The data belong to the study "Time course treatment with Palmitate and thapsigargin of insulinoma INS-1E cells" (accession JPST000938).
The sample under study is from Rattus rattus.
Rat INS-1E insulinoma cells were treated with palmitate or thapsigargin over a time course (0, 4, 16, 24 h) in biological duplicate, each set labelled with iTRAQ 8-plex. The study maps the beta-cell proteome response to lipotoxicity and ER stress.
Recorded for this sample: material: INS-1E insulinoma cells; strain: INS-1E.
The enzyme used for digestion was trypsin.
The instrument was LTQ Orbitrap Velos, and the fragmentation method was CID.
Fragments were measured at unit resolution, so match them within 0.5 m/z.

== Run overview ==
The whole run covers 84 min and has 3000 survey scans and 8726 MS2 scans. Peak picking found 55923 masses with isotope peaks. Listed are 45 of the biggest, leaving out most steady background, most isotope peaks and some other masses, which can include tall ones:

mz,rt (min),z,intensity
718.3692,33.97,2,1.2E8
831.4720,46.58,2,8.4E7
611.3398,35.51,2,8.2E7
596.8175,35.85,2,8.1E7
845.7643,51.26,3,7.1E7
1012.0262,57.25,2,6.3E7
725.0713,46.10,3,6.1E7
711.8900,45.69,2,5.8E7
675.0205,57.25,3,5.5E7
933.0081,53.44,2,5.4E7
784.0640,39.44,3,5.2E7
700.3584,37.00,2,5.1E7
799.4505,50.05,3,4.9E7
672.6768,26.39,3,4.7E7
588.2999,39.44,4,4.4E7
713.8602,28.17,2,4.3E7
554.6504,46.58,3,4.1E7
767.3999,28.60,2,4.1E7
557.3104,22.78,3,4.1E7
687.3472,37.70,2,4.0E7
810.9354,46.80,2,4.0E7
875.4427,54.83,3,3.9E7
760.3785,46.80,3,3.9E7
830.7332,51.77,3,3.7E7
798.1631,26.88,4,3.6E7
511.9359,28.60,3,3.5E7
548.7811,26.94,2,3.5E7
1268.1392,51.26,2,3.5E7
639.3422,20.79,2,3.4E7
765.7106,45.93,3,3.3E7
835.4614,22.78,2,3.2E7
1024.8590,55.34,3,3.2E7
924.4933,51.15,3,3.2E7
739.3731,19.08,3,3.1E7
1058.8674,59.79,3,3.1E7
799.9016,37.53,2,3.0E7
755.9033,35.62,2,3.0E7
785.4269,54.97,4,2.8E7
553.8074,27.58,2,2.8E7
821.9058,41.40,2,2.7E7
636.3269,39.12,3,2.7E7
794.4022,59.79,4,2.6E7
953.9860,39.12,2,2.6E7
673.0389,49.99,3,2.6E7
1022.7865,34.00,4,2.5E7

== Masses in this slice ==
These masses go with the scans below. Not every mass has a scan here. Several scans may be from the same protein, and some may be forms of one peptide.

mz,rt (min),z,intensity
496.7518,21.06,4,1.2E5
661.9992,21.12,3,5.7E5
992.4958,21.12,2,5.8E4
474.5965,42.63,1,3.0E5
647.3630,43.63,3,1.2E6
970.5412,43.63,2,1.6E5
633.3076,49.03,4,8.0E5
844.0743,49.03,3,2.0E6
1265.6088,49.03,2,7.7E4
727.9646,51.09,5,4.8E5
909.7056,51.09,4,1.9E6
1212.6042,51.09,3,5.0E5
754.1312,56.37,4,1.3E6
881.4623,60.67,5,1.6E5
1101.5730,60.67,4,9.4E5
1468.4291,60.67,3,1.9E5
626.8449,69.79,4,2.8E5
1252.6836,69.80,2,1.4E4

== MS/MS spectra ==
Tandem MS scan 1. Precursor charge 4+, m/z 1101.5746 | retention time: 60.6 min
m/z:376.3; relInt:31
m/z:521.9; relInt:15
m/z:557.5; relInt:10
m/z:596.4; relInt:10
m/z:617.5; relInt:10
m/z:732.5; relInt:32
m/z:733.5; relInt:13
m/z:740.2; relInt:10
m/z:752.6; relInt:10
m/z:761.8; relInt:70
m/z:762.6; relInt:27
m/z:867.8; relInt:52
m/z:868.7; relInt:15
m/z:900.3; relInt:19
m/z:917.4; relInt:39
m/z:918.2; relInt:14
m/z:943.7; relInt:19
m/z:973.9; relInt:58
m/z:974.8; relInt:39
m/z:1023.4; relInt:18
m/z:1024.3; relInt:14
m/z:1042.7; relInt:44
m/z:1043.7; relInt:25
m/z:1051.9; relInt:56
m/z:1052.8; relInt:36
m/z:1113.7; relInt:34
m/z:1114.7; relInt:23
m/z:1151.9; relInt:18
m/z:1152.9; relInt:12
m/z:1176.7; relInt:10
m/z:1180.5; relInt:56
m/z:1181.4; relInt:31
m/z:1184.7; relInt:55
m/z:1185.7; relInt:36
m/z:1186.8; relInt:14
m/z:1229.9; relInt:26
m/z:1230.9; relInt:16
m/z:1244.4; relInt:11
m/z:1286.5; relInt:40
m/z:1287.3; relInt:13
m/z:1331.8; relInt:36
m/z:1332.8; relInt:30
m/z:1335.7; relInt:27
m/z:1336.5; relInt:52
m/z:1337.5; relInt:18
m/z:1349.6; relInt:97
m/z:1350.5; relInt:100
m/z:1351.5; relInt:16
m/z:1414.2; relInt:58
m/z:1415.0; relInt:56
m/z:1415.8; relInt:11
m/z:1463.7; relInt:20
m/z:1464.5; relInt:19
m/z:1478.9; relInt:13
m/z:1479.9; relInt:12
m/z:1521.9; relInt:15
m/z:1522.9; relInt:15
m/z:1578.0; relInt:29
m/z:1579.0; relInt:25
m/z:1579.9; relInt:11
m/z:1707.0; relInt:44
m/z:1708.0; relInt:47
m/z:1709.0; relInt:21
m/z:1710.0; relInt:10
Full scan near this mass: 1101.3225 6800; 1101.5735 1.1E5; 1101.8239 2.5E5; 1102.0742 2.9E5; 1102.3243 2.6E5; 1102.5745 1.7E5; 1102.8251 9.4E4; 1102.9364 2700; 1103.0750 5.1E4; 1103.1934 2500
Ion assignments: y13 1521.9, y13++ 761.8, y16++ 917.4, y17++ 973.9, y19++ 1051.9, y23++ 1244.4, y25++ 1349.6, y26++ 1414.2, y27++ 1463.7, b1 376.3, b3 617.5, b4 732.5, b6 943.7, b7 1042.7, b7++ 521.9, b8 1113.7, b8++ 557.5, b9 1184.7, b10 1331.8, b11 1478.9, b11++ 740.2, b12 1578.0, b13 1707.0, b21++ 1229.9, b22++ 1286.5, b23++ 1335.7, y24+++ or y15++ 867.8, y21++ or b19++ 1151.9, y22++ or b20++ 1180.5, b4 13C 733.5, b7 13C 1043.7, b8 13C 1114.7, b9 13C 1185.7, b10 13C 1332.8, b11 13C 1479.9, y13 13C 1522.9, b12 13C 1579.0, b13 13C 1708.0
Ranked matches:
- (itraq8)-ALQDPNVAAFM(ox)VEPIQGEAGVIVPDPGYLTGVRELC(cam)TR [99%]

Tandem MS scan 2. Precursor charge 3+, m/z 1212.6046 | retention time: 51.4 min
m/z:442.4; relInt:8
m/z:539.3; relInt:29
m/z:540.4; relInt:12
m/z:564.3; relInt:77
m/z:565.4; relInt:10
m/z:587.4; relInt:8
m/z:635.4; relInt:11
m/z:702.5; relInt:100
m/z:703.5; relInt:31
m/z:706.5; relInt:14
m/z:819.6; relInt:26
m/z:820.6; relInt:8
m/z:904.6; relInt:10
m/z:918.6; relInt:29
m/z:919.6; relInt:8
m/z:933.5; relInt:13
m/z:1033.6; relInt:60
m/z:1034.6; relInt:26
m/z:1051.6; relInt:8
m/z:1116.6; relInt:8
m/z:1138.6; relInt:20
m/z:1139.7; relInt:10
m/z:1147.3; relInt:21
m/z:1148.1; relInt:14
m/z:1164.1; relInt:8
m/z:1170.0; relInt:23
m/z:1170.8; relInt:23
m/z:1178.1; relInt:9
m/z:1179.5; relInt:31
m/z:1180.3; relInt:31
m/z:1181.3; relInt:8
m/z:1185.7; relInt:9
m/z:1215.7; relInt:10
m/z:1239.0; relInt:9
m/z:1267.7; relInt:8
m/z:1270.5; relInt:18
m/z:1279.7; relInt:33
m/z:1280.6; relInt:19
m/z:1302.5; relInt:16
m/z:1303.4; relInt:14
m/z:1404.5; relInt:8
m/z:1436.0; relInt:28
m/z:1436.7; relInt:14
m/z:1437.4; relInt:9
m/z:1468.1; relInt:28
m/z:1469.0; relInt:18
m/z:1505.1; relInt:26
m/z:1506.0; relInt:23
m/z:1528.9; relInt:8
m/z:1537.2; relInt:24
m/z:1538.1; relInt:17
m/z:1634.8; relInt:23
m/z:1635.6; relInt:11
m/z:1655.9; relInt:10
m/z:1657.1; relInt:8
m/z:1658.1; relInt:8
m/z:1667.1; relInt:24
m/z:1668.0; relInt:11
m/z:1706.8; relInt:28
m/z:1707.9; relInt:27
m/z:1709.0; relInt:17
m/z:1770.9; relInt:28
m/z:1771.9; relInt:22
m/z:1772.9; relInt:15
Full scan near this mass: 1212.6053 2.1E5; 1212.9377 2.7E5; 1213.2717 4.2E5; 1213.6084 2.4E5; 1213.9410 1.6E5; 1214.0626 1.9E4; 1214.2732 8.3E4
Ion assignments: y4 442.4, y5 539.3, y6 702.5, y8 904.6, y9 1051.6, y10 1138.6, y11 1267.7, y15 1770.9, y18++ 1179.5, y20++ 1302.5, y25++ 1537.2, b3 564.3, b4 635.4, b5 706.5, b6 819.6, b7 918.6, b8 1033.6, b10 1279.7, b13++ 933.5, b22++ 1468.1, y5 13C 540.4, b3 13C 565.4, y6 13C 703.5, b6 13C 820.6, b7 13C 919.6, y10 13C 1139.7, b10 13C 1280.6, y15 13C 1771.9
Ranked matches:
- (itraq8)-SGDAAIVDM(ox)VPGK(itraq8)PM(ox)C(cam)VESFSDYPPLGR [99%]

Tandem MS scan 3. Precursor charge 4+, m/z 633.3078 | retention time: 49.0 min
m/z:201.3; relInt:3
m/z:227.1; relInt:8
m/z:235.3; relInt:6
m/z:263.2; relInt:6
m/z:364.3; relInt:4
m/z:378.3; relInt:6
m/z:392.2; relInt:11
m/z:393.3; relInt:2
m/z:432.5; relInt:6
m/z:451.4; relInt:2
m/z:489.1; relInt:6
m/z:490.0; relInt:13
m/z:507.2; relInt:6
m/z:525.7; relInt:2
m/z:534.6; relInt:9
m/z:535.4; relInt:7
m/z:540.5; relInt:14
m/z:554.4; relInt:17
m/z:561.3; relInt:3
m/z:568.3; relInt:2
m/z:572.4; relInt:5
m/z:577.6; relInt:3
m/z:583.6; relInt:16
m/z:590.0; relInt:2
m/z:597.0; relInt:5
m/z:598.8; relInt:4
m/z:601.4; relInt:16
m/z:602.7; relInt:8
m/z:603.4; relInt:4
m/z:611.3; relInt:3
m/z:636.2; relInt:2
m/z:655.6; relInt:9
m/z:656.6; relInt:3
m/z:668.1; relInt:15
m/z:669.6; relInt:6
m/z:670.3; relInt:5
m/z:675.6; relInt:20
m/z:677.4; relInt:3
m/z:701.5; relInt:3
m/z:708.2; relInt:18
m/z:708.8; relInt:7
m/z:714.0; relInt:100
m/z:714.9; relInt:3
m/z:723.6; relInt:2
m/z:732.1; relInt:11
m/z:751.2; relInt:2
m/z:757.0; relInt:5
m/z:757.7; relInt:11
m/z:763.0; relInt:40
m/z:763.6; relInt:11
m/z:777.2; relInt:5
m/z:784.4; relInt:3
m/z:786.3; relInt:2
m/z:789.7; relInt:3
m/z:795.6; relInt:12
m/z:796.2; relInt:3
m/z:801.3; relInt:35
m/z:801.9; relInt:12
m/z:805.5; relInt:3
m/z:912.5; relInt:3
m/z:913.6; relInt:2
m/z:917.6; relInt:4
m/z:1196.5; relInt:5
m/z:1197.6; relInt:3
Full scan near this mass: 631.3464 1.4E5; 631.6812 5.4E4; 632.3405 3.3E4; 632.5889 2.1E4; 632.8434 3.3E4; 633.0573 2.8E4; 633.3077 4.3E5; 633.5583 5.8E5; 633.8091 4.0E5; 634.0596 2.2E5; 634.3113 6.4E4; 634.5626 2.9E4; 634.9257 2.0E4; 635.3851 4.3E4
Ion assignments: y5++ 490.0, y6++ 554.4, y8++ 668.1, y9++ 732.1, y10+++ 540.5, y11+++ 583.6, y13+++ 675.6, y14+++ 714.0, y15+++ 763.0, y16+++ 801.3, b3 392.2, b4 507.2, b5 636.2, b7 912.5, b9 1196.5, b9++ 598.8, b10++ 655.6, b2-H2O 227.1, b4-H2O 489.1, a3 364.3, b8++ or y10-H2O+++ 534.6, b3 13C 393.3, b9 13C 1197.6
Ranked matches:
- (ac)-SDFDEFERQLNENK(itraq8)QER [99%]

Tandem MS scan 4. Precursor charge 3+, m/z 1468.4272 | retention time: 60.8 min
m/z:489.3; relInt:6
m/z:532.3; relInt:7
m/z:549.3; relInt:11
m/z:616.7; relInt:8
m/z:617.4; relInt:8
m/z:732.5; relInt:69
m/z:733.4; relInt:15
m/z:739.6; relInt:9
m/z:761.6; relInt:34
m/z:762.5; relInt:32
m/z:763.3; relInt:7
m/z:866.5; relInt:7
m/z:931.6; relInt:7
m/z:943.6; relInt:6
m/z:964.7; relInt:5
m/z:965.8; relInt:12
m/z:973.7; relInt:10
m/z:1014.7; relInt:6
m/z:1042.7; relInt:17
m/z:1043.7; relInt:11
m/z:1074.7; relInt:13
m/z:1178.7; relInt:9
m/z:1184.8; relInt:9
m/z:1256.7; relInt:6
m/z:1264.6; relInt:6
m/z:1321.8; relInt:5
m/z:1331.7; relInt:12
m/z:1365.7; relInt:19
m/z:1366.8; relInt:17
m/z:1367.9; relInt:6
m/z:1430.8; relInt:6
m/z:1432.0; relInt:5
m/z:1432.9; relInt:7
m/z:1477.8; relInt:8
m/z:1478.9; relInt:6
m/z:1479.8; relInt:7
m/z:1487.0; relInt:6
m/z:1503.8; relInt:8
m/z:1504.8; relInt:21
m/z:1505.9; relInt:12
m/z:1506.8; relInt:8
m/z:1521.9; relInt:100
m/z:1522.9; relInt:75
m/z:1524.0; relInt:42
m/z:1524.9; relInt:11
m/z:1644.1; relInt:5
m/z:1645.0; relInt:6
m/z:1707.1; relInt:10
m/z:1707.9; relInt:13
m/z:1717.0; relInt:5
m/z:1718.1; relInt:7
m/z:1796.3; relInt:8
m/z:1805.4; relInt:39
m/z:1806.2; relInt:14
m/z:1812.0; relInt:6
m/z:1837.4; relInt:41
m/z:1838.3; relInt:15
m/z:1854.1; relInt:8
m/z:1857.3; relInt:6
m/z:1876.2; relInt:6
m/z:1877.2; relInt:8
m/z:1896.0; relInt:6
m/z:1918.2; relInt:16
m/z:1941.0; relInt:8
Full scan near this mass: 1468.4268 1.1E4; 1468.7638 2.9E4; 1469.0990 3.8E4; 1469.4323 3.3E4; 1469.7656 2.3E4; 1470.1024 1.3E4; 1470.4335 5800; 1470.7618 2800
Same neutral mass as scan 1, in a different charge state and at about the same time. Recurring here: scan 1's b4, b6, b7, b9, b10, y13, y13++ and y17++.
Ion assignments: y4 549.3, y13 1521.9, y13++ 761.6, y17++ 973.7, b2 489.3, b3 617.4, b4 732.5, b6 943.6, b7 1042.7, b9 1184.8, b10 1331.7, y4-NH3 532.3, y13-H2O 1503.8, y13-NH3 1504.8, y15-NH3 1717.0, b25-H2O++ 1432.9, b13 or b30++ 1707.1, b4 13C 733.4, b7 13C 1043.7, y13-NH3 13C 1505.9, y13 13C 1522.9, y15-NH3 13C 1718.1
Ranked matches:
- (itraq8)-ALQDPNVAAFM(ox)VEPIQGEAGVIVPDPGYLTGVRELC(cam)TR [90%]

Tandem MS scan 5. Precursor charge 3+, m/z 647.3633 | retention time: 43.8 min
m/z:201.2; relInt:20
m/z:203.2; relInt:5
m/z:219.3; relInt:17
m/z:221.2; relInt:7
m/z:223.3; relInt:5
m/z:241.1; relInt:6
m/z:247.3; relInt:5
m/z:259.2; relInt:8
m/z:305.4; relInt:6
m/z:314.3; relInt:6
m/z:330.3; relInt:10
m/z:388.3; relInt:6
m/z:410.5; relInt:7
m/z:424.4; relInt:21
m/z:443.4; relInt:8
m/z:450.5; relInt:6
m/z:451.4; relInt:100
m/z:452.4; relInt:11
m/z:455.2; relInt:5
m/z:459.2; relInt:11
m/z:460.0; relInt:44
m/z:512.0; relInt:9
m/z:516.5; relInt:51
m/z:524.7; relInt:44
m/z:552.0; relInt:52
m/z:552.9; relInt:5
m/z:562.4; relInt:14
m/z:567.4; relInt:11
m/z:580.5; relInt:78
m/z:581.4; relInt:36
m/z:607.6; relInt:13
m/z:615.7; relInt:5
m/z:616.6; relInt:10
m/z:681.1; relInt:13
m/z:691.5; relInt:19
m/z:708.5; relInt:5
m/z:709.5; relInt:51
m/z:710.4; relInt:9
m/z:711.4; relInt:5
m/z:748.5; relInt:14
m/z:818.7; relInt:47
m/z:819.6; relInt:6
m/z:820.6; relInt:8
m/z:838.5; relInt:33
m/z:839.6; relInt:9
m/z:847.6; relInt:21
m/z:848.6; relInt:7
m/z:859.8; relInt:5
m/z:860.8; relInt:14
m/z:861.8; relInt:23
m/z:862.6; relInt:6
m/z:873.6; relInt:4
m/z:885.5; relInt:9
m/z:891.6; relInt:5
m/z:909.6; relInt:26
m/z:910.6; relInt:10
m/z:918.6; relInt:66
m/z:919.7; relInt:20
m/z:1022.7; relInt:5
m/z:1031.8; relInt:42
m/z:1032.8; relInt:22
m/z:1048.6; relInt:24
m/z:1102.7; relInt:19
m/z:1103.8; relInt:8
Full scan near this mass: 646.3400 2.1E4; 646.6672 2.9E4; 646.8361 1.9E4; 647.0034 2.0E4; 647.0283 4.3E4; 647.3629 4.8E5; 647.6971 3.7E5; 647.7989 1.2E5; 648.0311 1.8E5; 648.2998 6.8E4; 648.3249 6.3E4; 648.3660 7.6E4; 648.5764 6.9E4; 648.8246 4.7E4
Ion assignments: y1 451.4, y2 580.5, y3 709.5, y4 838.5, y5 909.6, y6 1022.7, y6++ 512.0, b4 748.5, b5 847.6, b5++ 424.4, b6 918.6, b6++ 460.0, b7 1031.8, b7++ 516.5, b8 1102.7, b8++ 552.0, b9++ 616.6, b10++ 681.1, y2-H2O 562.4, y3-H2O 691.5, y5-H2O 891.6, b9-H2O++ 607.6, y1 13C 452.4, y2 13C 581.4, y3 13C 710.4, y4 13C 839.6, b5 13C 848.6, y5 13C 910.6, b6 13C 919.7, b7 13C 1032.8, b8 13C 1103.8
Ranked matches:
- (itraq8)-TLDNVAIAEEEK(itraq8) [99%]

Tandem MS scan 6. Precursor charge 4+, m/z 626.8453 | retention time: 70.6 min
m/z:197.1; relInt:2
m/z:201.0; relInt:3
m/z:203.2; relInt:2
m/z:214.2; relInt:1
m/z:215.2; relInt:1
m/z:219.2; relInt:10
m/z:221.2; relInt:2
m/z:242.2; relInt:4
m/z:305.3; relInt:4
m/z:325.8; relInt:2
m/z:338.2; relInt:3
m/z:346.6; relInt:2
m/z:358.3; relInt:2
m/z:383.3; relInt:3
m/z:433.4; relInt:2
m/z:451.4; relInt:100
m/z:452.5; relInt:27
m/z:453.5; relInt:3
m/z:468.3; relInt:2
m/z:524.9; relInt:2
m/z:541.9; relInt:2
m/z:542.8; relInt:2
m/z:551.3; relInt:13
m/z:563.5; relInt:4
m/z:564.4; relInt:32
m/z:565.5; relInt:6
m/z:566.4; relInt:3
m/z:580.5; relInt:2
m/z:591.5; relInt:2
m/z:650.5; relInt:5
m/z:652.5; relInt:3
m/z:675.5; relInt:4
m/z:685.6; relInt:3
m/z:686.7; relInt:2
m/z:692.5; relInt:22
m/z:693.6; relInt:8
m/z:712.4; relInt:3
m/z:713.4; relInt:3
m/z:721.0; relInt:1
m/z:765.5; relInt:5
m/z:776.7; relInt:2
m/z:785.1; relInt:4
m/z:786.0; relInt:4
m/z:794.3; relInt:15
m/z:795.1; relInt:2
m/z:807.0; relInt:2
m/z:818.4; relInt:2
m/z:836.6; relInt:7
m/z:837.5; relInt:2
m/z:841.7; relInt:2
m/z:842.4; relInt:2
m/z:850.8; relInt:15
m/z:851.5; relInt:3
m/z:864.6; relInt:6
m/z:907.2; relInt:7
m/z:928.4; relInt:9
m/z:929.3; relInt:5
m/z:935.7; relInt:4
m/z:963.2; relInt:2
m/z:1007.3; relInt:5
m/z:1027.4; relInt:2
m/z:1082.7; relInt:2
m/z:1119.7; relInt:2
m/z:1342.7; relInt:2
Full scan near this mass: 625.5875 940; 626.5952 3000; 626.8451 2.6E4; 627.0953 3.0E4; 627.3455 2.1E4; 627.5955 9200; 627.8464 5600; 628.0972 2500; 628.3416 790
Ion assignments: y1 451.4, y2 564.4, y3 692.5, y13++ 928.4, b2 551.3, b3 650.5, b4 765.5, b5 836.6, b6 935.7, b9 1342.7, b11++ 794.3, b12++ 850.8, b13++ 907.2, y1-H2O 433.4, y3-NH3 675.5, y1 13C 452.5, y2 13C 565.5, y3 13C 693.6, b5 13C 837.5
Ranked matches:
- (itraq8)-M(ox)VVDAVM(diox)MLDELLQLK(itraq8) [50%]
- (itraq8)-M(ox)VVDAVMM(diox)LDELLQLK(itraq8) [40%]

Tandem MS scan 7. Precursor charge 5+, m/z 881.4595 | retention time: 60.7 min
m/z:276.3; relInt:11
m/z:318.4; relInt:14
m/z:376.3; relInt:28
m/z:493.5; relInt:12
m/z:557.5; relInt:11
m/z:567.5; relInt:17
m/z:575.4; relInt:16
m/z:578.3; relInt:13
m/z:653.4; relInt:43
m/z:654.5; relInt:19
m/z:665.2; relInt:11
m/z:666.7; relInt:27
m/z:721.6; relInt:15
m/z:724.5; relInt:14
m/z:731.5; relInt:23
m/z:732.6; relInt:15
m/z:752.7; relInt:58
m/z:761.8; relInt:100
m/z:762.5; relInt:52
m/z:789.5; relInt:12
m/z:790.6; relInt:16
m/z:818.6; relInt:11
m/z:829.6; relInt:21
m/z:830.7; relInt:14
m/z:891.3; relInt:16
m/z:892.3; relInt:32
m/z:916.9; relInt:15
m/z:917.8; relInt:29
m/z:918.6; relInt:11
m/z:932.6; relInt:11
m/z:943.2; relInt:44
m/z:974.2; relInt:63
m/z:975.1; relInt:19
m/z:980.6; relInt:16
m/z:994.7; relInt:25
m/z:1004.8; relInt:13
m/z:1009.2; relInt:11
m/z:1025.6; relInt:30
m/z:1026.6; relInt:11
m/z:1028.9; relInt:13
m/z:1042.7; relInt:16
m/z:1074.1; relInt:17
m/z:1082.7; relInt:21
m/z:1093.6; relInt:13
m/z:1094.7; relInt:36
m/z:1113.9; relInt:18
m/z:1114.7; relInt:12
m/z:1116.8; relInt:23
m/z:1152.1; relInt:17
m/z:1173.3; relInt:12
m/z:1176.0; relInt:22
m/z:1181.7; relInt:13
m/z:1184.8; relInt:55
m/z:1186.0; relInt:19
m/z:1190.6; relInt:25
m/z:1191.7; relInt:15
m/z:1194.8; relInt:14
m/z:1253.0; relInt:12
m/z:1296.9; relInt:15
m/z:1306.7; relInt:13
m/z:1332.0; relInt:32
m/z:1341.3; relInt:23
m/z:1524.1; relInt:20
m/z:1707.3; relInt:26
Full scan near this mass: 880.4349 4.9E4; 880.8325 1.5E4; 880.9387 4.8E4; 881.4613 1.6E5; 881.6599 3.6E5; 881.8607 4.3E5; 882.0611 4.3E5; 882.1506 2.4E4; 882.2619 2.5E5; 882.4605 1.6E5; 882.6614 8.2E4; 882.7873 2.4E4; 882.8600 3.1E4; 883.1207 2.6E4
The same neutral mass as scan 4, at another charge and at about the same time. Recurring here: that scan's b7, b9, b10 and y13++.
Ion assignments: y2 276.3, y13++ 761.8, y26+++ 943.2, y29+++ 1074.1, b1 376.3, b5 829.6, b7 1042.7, b8 1113.9, b9 1184.8, b10 1332.0, b10++ 666.7, b5 13C 830.7, b8 13C 1114.7, b9 13C 1186.0
Ranked matches:
- (itraq8)-ALQDPNVAAFM(ox)VEPIQGEAGVIVPDPGYLTGVRELC(cam)TR [90%]

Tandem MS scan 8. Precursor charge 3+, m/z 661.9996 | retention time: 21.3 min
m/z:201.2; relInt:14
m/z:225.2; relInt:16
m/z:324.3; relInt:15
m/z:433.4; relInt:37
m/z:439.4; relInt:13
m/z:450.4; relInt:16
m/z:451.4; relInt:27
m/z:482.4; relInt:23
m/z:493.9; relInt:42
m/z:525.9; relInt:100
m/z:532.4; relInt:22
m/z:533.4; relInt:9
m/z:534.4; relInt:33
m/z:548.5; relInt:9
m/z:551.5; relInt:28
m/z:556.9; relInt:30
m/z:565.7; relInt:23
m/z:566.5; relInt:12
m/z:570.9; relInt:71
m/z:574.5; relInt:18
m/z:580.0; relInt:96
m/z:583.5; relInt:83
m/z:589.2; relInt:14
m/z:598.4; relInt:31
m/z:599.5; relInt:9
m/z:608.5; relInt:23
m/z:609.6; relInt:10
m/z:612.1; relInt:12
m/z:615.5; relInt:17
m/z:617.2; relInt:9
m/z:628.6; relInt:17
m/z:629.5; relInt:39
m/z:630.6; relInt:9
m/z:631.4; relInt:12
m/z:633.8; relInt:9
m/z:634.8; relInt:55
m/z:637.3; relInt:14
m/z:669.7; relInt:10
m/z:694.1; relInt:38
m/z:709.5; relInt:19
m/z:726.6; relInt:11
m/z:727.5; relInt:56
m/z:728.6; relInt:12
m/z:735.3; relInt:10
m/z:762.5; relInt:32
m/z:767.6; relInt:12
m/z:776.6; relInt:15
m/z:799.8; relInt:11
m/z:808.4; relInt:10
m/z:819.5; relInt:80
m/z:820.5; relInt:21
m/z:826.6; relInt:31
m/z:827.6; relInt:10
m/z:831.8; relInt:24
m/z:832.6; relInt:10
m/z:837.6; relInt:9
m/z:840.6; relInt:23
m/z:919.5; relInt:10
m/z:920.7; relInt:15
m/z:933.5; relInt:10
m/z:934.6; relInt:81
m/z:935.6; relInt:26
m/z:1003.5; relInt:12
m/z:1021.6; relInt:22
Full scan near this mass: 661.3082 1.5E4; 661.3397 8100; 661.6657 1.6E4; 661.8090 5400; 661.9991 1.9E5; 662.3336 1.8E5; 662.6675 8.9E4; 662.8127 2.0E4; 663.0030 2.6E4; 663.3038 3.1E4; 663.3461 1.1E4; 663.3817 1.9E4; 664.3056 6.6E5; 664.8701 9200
Ion assignments: y1 451.4, y2 598.4, y3 727.5, y4 826.6, y5++ 482.4, y6++ 525.9, y7++ 583.5, y9++ 669.7, y11++ 776.6, b2 532.4, b5 819.5, b6 934.6, b7 1021.6, b8++ 580.0, b9++ 629.5, b10++ 694.1, y3-H2O 709.5, b7-H2O 1003.5, b8-H2O++ 570.9, b1 or y1-H2O 433.4, b11++ or y11-H2O++ 767.6, b2 13C 533.4, y2 13C 599.5, y3 13C 728.6, b5 13C 820.5, y4 13C 827.6, b6 13C 935.6
Ranked matches:
- (itraq8)-QVDGDN(deam)SHVEM(ox)K(itraq8) [98%]

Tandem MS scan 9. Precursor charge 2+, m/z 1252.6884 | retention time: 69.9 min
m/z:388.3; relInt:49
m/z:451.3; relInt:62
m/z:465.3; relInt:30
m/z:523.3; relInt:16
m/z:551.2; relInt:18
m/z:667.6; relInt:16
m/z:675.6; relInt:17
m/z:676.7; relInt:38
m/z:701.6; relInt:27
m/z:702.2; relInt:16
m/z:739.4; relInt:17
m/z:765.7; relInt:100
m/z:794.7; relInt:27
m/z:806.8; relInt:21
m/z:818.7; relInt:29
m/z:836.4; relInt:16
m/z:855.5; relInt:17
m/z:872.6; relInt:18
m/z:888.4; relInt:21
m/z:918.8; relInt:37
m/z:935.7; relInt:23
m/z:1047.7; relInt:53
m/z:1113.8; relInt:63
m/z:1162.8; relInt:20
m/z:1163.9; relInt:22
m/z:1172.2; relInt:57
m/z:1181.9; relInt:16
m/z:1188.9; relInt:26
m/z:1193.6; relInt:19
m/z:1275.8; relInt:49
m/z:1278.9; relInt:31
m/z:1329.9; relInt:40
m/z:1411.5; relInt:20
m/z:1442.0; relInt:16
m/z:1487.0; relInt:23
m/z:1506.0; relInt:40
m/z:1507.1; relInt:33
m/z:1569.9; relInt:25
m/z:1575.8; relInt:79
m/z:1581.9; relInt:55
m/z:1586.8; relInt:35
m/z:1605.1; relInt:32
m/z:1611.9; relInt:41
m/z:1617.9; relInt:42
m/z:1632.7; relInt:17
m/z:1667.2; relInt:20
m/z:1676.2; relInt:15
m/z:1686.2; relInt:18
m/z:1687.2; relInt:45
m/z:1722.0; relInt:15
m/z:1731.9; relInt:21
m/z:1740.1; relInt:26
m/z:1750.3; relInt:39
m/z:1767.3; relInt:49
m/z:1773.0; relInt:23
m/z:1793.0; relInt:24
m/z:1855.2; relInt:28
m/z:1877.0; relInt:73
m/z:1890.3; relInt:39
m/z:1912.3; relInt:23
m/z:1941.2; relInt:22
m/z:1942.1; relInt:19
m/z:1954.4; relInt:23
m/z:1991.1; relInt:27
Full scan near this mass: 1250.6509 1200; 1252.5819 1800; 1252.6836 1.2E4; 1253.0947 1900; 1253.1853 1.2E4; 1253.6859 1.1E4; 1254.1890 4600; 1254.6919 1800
Ion assignments: y1 451.3, y5 918.8, y6 1047.7, y7 1162.8, y8 1275.8, y10 1569.9, y12 1740.1, b5 836.4, b6 935.7, b11 1586.8, y12-H2O 1722.0, a2 523.3
Ranked matches:
- (itraq8)-M(ox)VVDAVMM(diox)LDELLQLK(itraq8) [50%]
- (itraq8)-M(ox)VVDAVM(diox)MLDELLQLK(itraq8) [40%]

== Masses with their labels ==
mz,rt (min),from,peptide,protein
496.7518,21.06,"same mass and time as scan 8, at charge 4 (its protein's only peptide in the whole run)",(itraq8)-QVDGDN(deam)SHVEM(ox)K(itraq8),Tfrc (rests on one peptide)
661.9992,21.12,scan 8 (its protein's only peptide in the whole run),(itraq8)-QVDGDN(deam)SHVEM(ox)K(itraq8),Tfrc (rests on one peptide)
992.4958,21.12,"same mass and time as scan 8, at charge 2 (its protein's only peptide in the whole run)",(itraq8)-QVDGDN(deam)SHVEM(ox)K(itraq8),Tfrc (rests on one peptide)
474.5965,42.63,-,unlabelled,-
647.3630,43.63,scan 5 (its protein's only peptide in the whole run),(itraq8)-TLDNVAIAEEEK(itraq8),Ube2o (rests on one peptide)
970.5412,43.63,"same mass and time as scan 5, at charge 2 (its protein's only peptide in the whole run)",(itraq8)-TLDNVAIAEEEK(itraq8),Ube2o (rests on one peptide)
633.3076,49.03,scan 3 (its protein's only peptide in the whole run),(ac)-SDFDEFERQLNENK(itraq8)QER,U2af2 (rests on one peptide)
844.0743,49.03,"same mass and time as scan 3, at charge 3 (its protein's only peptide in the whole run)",(ac)-SDFDEFERQLNENK(itraq8)QER,U2af2 (rests on one peptide)
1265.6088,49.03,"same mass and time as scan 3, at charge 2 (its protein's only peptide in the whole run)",(ac)-SDFDEFERQLNENK(itraq8)QER,U2af2 (rests on one peptide)
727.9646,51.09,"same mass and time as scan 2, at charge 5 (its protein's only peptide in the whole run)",(itraq8)-SGDAAIVDM(ox)VPGK(itraq8)PM(ox)C(cam)VESFSDYPPLGR,Eef1a1 (rests on one peptide)
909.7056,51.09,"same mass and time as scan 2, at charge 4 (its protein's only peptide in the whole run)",(itraq8)-SGDAAIVDM(ox)VPGK(itraq8)PM(ox)C(cam)VESFSDYPPLGR,Eef1a1 (rests on one peptide)
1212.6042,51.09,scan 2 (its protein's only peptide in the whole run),(itraq8)-SGDAAIVDM(ox)VPGK(itraq8)PM(ox)C(cam)VESFSDYPPLGR,Eef1a1 (rests on one peptide)
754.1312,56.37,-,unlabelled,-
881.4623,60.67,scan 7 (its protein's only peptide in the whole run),(itraq8)-ALQDPNVAAFM(ox)VEPIQGEAGVIVPDPGYLTGVRELC(cam)TR,Oat (rests on one peptide)
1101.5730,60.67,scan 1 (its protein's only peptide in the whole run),(itraq8)-ALQDPNVAAFM(ox)VEPIQGEAGVIVPDPGYLTGVRELC(cam)TR,Oat (rests on one peptide)
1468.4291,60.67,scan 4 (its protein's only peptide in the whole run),(itraq8)-ALQDPNVAAFM(ox)VEPIQGEAGVIVPDPGYLTGVRELC(cam)TR,Oat (rests on one peptide)
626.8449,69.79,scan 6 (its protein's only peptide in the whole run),(itraq8)-M(ox)VVDAVM(diox)MLDELLQLK(itraq8) (site uncertain),Cct7 (rests on one peptide)
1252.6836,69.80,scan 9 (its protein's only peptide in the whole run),(itraq8)-M(ox)VVDAVMM(diox)LDELLQLK(itraq8) (site uncertain),Cct7 (rests on one peptide)